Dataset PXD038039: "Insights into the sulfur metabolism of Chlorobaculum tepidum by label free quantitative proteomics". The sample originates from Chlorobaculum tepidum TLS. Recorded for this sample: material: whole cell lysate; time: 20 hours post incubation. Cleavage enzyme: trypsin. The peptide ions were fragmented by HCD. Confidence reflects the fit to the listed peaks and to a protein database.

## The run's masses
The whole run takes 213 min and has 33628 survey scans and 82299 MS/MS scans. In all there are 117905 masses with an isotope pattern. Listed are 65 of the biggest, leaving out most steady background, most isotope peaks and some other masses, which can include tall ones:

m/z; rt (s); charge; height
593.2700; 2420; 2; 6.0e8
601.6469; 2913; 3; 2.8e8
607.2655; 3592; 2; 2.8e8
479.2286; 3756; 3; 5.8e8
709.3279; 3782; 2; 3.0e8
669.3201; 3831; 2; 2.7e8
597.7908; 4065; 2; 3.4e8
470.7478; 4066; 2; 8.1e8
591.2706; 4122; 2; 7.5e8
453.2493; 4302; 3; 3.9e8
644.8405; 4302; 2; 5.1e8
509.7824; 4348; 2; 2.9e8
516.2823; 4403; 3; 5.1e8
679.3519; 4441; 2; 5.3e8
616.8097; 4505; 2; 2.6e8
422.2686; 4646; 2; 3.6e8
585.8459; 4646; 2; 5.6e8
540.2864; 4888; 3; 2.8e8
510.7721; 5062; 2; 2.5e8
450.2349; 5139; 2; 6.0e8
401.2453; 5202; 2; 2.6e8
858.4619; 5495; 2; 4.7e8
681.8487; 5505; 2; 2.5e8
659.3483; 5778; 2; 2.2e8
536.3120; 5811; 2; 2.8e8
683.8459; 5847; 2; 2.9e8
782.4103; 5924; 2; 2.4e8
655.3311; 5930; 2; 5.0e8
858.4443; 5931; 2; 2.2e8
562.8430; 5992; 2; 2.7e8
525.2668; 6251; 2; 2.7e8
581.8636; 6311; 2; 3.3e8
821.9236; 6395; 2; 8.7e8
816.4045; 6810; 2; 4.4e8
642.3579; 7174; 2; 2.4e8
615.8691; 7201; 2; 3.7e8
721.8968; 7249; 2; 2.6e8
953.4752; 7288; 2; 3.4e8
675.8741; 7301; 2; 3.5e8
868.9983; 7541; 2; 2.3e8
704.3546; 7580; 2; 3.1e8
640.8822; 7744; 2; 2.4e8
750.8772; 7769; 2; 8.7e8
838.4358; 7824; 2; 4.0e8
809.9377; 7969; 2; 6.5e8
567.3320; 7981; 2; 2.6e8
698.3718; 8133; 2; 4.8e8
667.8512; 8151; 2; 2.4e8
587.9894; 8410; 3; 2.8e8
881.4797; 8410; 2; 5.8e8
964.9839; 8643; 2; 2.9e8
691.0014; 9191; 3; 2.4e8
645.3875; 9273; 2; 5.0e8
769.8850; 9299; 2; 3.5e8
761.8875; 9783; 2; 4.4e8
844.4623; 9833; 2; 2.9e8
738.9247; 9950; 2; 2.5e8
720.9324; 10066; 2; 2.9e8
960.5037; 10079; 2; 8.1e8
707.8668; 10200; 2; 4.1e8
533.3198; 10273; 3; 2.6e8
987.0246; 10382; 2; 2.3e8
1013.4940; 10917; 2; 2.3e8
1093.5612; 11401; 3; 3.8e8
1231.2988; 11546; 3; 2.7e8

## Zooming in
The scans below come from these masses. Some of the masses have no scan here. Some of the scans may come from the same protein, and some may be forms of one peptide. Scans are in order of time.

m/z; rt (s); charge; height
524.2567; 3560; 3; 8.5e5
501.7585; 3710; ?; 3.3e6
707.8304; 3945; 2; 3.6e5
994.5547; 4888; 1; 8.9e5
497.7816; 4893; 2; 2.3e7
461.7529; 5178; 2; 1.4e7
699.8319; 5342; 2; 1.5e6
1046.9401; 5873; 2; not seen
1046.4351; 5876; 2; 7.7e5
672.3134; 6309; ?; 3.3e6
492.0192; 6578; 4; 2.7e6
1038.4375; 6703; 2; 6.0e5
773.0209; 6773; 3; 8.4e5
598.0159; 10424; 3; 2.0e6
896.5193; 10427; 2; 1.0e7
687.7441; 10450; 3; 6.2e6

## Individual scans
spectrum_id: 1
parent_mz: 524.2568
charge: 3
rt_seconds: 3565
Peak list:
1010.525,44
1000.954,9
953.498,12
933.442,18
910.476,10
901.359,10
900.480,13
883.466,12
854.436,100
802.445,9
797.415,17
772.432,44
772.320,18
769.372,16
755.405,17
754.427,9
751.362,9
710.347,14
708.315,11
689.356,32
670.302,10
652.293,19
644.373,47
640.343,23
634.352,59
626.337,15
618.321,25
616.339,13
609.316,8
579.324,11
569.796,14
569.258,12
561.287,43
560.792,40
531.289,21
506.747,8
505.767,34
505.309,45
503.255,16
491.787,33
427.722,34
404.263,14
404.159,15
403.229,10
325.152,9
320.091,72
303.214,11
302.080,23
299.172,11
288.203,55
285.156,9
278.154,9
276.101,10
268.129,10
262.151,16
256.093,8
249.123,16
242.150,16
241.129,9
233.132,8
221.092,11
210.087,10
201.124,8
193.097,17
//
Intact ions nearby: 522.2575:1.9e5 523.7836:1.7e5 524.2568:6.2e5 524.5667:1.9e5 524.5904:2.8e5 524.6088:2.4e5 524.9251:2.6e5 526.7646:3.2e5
Fragment ions: int GY-28 193.097; int GY 221.092; int LQ 242.150; b3-64 256.093; int QGV 285.156; int LQG 299.172; b3-18 302.080; y2 303.214; b3 320.091; y3 404.263; y7(2+) 427.722; y4 505.309; y9(2+) 505.767; y10-18(2+) 560.792; y10-17(2+) 561.287; y10(2+) 569.796; y5-18 616.339; y11(2+) 626.337; y5 634.352; b8-64 710.347; y6 797.415; y7 854.436; y8 953.498; y9 1010.525
First choice: DGM[+15.9949]LQGVGYETTKR - 99%

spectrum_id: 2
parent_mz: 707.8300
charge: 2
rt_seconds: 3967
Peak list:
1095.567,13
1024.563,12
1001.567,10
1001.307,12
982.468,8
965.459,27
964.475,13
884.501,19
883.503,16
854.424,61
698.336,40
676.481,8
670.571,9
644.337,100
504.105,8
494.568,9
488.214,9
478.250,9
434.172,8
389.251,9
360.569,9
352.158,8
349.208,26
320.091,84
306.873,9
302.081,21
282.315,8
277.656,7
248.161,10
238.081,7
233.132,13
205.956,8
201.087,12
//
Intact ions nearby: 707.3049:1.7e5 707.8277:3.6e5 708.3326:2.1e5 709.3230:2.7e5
Against scan 1, this peptide measures about 156.10 Da lighter. Recurring here: that scan's b3. Moved by the same mass: scan 1's y3 to 248.161 (y2 here), y4 to 349.208 (y3 here), y5 to 478.250 (y4 here), y7 to 698.336 (y6 here), y9 to 854.424 (y8 here).
Fragment ions: y2 248.161; b3-18 302.081; b3 320.091; y3 349.208; y4 478.250; y6 698.336; y8 854.424; y9-18 964.475; y9-17 965.459; y10 1095.567
First choice: DGM[+15.9949]LQGVGYETTK - 99%

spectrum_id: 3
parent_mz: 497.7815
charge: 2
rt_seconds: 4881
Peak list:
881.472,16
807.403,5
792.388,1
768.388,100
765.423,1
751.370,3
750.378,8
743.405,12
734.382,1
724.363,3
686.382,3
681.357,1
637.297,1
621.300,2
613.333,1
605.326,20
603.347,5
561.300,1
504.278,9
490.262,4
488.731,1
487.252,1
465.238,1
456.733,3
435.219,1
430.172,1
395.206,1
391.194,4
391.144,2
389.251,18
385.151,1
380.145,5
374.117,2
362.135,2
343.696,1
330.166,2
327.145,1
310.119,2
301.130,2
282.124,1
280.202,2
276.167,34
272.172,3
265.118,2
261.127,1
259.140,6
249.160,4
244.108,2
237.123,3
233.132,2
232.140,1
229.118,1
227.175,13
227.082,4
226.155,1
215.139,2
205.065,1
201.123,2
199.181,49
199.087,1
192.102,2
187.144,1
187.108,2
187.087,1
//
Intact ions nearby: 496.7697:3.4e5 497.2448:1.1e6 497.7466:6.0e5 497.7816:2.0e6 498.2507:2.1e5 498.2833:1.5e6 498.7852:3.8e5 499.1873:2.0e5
Fragment ions: int IT-28 187.144; a2 199.181; int DI-28 201.123; int IT 215.139; b2 227.175; int DI 229.118; int YT-28 237.123; y2-17 259.140; int YT 265.118; y2 276.167; int TDI 330.166; int YTD-18 362.135; int YTD 380.145; y3 389.251; y4-17 487.252; y4 504.278; y5 605.326; y6-18 750.378; y6-17 751.370; y6 768.388; y7 881.472
First choice: IIYTDITR - 99%

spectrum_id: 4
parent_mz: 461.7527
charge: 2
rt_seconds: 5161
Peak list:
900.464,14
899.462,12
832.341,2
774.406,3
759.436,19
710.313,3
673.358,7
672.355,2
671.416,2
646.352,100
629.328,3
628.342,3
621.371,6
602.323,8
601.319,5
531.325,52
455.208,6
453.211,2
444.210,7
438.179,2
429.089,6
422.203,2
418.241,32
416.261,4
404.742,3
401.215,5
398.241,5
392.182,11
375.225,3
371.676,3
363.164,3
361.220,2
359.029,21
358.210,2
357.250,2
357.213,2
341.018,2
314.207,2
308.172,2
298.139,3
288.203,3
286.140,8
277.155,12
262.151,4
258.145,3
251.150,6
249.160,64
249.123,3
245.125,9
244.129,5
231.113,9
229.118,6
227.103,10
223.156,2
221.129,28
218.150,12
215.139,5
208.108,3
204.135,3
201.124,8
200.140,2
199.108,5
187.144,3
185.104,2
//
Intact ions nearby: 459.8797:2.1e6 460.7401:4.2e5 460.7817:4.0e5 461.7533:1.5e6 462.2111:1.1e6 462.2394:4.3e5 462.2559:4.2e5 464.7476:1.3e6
Fragment ions: int LD-28 201.124; int LD 229.118; int GVS 244.129; y2-17 245.125; a2 249.160; y2 262.151; b2 277.155; int DIG 286.140; int IGVS 357.213; y3 361.220; b3 392.182; y4-17 401.215; y4 418.241; y5 531.325; y6-18 628.342; y6-17 629.328; y6 646.352; y7 759.436
First choice: YLDIGVSR - 99%

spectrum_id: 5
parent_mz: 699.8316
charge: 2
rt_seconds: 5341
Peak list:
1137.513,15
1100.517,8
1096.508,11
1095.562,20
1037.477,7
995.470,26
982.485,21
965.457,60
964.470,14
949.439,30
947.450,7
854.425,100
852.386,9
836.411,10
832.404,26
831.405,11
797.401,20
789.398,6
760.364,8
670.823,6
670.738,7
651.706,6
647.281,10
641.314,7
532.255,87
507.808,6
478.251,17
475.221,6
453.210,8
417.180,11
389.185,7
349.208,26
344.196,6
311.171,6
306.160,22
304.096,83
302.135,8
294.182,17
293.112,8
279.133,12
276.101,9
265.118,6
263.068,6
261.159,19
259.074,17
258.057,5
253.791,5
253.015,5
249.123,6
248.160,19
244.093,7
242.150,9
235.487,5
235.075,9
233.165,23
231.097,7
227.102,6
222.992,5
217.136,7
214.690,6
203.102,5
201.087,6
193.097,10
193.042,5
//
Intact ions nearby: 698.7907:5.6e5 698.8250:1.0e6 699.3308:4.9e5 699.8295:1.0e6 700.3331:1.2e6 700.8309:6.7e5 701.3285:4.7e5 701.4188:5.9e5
Compared with scan 2, the neutral mass is about 16.00 Da lighter. Recurring here: that scan's y2, y3, y4, y8 and y10. Moved by the same mass: scan 2's b3 to 304.096.
Fragment ions: int TT 203.102; int ET 231.097; int LQ 242.150; y2 248.160; int YE-28 265.118; a3 276.101; int YE 293.112; b3 304.096; y3 349.208; a4 389.185; b4 417.180; y4 478.251; y5 641.314; y7 797.401; y8-18 836.411; y8 854.425; y9-18 964.470; y9-17 965.457; y9 982.485; y10 1095.562
First choice: DGMLQGVGYETTK - 99%

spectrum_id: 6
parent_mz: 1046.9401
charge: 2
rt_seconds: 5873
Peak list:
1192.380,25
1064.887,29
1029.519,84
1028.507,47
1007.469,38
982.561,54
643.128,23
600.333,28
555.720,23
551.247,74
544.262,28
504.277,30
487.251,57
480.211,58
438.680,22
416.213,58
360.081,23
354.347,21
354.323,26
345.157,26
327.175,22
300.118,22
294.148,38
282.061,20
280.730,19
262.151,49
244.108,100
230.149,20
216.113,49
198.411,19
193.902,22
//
Fragment ions: a2 216.113; y2-64 230.149; b2 244.108; y2 294.148; b3 345.157; y4-64 416.213; y4 480.211; y5-64 487.251; y5 551.247; y6-64 600.333; y9-64 1007.469
First choice: GWTESSNMQDYELAGEM[+15.9949]K via the M+1 peak - 75%; else other - 25%

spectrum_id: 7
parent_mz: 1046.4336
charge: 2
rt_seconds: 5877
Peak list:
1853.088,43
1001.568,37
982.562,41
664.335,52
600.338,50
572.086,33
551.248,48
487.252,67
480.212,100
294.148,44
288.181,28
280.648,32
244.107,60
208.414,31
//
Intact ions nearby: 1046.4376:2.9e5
Fragment ions: b2 244.107; y2 294.148; y4 480.212; y5-64 487.252; y5 551.248; y6-64 600.338; y6 664.335
First choice: GWTESSNMQDYELAGEM[+15.9949]K - 90%

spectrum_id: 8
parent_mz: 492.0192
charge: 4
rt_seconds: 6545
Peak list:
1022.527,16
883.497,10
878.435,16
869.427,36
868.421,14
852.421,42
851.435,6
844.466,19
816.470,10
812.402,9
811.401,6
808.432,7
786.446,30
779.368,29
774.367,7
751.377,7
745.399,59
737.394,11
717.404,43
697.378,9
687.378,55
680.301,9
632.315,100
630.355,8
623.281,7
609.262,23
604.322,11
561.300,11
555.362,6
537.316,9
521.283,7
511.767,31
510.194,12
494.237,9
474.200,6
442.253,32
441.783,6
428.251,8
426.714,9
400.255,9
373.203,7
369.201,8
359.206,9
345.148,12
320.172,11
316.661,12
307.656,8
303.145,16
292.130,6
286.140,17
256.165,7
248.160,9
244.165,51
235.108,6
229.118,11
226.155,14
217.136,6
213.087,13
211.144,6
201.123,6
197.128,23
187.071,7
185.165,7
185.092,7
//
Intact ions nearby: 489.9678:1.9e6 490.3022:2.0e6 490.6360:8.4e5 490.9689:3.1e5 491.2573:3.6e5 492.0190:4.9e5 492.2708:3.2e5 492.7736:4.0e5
Fragment ions: int PS 185.092; int DA 187.071; int VP 197.128; int ID-28 201.123; y2-18 226.155; int ID 229.118; y2 244.165; int VVG 256.165; int GID 286.140; b2-17 303.145; b5-18(2+) 307.656; b5(2+) 316.661; b2 320.172; y7(2+) 369.201; b6(2+) 373.203; y4 400.255; y8(2+) 426.714; int SQIV 428.251; y10(2+) 511.767; y5 537.316; y11(2+) 561.300; a5 604.322; b5 632.315; a6 717.404; y7 737.394; b6 745.399; a7 816.470; b7 844.466; y8 852.421; y10 1022.527
First choice: YRPSQIVVGIDAEHGVPK - 99%

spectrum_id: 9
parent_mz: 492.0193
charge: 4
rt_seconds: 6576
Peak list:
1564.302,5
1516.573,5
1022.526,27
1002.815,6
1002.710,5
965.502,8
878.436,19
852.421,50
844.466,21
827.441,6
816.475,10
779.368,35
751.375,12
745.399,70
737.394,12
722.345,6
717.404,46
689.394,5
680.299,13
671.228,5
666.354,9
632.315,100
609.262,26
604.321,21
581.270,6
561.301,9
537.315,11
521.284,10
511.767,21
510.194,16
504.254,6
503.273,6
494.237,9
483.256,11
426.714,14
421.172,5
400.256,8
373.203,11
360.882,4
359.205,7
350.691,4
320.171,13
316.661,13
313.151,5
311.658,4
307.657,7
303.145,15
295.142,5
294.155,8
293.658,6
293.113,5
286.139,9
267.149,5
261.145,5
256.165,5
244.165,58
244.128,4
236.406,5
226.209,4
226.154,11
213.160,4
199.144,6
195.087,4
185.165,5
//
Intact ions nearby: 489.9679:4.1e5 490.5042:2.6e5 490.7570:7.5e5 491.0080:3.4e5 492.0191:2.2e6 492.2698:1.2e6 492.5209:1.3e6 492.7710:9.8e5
The same precursor as scan 8. Shared peaks include that scan's y4, y5, y7, y8, y8(2+), y10, y10(2+) and y11(2+).
Fragment ions: int IV-28 185.165; int HG 195.087; int VV 199.144; int IV 213.160; y2-18 226.154; y2 244.165; int VVG 256.165; int GID 286.139; int HGV 294.155; int PSQ-18 295.142; b2-17 303.145; b5-18(2+) 307.657; int PSQ 313.151; b5(2+) 316.661; b2 320.171; b6(2+) 373.203; y4 400.256; y8(2+) 426.714; y9(2+) 483.256; b4 504.254; y10(2+) 511.767; y5 537.315; y11(2+) 561.301; a5 604.321; b5 632.315; y6 666.354; a6 717.404; y7 737.394; b6 745.399; a7 816.475; b7-17 827.441; b7 844.466; y8 852.421; y9 965.502; y10 1022.526
First choice: YRPSQIVVGIDAEHGVPK - 99%

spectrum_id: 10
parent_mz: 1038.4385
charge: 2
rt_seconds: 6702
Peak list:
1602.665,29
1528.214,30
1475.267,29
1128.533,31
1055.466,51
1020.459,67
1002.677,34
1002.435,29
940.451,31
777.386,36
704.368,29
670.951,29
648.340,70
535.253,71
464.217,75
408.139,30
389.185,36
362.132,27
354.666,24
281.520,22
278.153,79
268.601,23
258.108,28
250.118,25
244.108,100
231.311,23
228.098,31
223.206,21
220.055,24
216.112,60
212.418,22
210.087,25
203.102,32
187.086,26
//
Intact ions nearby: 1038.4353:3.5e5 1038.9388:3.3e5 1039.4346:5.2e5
Compared with scan 7, this peptide measures about 15.99 Da lighter. The peaks in common include scan 7's b2. Moved by the same mass: scan 7's y2 to 278.153, y4 to 464.217, y5 to 535.253, y6 to 648.340.
Fragment ions: a2 216.112; b2 244.108; int AGE 258.108; y2 278.153; y3-18 389.185; int DYE 408.139; y4 464.217; y5 535.253; y6 648.340; y7 777.386; y8 940.451; y9 1055.466; y14 1602.665
First choice: GWTESSNMQDYELAGEMK - 99%

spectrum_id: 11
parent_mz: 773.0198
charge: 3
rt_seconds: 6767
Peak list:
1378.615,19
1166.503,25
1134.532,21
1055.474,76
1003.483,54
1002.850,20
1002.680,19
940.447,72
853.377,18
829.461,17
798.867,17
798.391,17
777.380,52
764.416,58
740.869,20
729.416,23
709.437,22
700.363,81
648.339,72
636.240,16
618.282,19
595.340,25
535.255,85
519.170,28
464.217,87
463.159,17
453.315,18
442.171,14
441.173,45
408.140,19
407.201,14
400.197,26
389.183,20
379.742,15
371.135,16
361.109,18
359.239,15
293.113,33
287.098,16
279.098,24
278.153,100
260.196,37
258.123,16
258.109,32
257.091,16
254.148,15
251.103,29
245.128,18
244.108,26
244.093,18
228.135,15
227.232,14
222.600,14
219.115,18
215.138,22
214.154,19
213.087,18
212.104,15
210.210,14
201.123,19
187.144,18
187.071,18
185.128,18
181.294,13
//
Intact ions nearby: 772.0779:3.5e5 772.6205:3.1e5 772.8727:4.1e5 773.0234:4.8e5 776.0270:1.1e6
Against scan 10, the neutral mass is about 241.18 Da heavier. Shared peaks include that scan's y2, y4, y5, y6, y7, y8 and y9.
Fragment ions: int AGE 258.109; y2 278.153; y3-18 389.183; y3 407.201; int DYE 408.140; y4 464.217; y5 535.255; y6 648.339; y7 777.380; y8 940.447; b9 1003.483; y9 1055.474; b10 1134.532; y10-17 1166.503
First choice: IKGWTESSNMQDYELAGEMK - 99%

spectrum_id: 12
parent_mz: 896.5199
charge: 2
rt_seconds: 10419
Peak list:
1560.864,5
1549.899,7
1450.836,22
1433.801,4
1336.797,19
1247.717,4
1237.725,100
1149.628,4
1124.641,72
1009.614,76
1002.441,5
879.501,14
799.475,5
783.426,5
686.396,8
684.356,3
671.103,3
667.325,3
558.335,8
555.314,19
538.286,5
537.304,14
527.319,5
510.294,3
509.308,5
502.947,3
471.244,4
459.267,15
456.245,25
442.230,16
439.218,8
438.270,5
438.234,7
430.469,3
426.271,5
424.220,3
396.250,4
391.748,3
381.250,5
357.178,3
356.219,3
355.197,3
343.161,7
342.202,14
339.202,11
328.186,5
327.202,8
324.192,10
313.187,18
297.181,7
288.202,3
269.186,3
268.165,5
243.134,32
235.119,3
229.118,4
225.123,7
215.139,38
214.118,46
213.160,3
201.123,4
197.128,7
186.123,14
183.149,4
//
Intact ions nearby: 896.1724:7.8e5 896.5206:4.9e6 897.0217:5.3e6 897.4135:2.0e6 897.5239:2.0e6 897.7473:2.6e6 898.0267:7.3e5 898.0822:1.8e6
Fragment ions: int VN-28 186.123; int LD-28 201.123; int IV 213.160; int VN 214.118; a2 215.139; b2-18 225.123; int LD 229.118; b2 243.134; y2 288.202; int VNV 313.187; b3-18 324.192; int IVN 327.202; int VLD 328.186; int PIQ 339.202; b3 342.202; int IVNV 426.271; b4-18 438.234; int PIQV 438.270; b4-17 439.218; int NVLD 442.230; b4 456.245; y5 459.267; a5 527.319; b5-18 537.304; b5-17 538.286; b5 555.314; y6 558.335; y7 686.396; b7 783.426; y8 799.475; y9-17 879.501; y10 1009.614; y11 1124.641; y12 1237.725; y13 1336.797; y14-17 1433.801; y14 1450.836; y15 1549.899
First choice: EIVNVLDIPIQVGGGIR - 99%

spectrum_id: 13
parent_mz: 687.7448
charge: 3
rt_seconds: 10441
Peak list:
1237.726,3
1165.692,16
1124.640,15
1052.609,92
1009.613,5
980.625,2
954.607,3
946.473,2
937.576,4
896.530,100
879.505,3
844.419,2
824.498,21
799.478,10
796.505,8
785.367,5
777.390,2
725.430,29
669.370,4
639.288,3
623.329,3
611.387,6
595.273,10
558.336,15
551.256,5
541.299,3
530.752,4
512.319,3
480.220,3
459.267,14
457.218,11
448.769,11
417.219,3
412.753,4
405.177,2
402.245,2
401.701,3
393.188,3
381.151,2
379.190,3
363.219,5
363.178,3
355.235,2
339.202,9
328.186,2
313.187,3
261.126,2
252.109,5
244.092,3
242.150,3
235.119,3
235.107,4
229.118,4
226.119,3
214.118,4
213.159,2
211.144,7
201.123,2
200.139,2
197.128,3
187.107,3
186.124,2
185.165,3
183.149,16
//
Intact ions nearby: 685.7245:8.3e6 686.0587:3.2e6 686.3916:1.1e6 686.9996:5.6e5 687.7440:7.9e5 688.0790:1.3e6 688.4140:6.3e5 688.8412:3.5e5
Against scan 12, this peptide measures about 269.19 Da heavier. Shared peaks include scan 12's y5, y6, y8, y10, y11 and y12. Shifted by that mass: that scan's b2 to 512.319 (b4 here), b3 to 611.387 (b5 here), b4 to 725.430 (b6 here), b5 to 824.498 (b7 here), b7 to 1052.609 (b9 here).
Fragment ions: int IP-28 183.149; int IV-28 185.165; int VN-28 186.124; int LD-28 201.123; int IP 211.144; int IV 213.159; int VN 214.118; int LD 229.118; int IQ 242.150; int VNV 313.187; int VLD 328.186; int PIQ 339.202; b6(2+) 363.219; y4 402.245; b7(2+) 412.753; y9(2+) 448.769; y5 459.267; b4 512.319; y6 558.336; b5 611.387; y7-17 669.370; b6 725.430; a7 796.505; y8 799.478; b7 824.498; y9-17 879.505; y9 896.530; b8 937.576; y10 1009.613; b9 1052.609; y11 1124.640; b10 1165.692; y12 1237.726
First choice: IREIVNVLDIPIQVGGGIR - 99%

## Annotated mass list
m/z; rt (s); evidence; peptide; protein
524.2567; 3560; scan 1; DGM[+15.9949]LQGVGYETTKR; hisA
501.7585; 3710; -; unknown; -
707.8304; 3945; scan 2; DGM[+15.9949]LQGVGYETTK; hisA
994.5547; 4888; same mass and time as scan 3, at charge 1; IIYTDITR; hisA
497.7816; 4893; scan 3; IIYTDITR; hisA
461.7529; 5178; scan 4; YLDIGVSR; hisA
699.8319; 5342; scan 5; DGMLQGVGYETTK; hisA
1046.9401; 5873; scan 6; GWTESSNMQDYELAGEM[+15.9949]K via the M+1 peak (uncertain); hisA, if the peptide is right
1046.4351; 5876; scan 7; GWTESSNMQDYELAGEM[+15.9949]K; hisA
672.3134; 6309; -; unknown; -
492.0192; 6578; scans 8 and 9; YRPSQIVVGIDAEHGVPK; hisA
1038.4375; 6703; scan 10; GWTESSNMQDYELAGEMK; hisA
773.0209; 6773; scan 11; IKGWTESSNMQDYELAGEMK; hisA
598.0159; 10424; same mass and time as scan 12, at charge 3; EIVNVLDIPIQVGGGIR; hisA
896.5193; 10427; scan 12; EIVNVLDIPIQVGGGIR; hisA
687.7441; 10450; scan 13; IREIVNVLDIPIQVGGGIR; hisA

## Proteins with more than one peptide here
- Scans 1, 2, 3, 4, 5, 7, 8, 9, 10, 11, 12 and 13: 9 peptides of 1-(5-phosphoribosyl)-5-[(5-phosphoribosylamino)methylideneamino] imidazole-4-carboxamide isomerase (hisA, Q8KF55). These scans cover residues 66-84, 92-99, 120-157 and 164-185 of its 260 residues. Scan 6 may belong here too.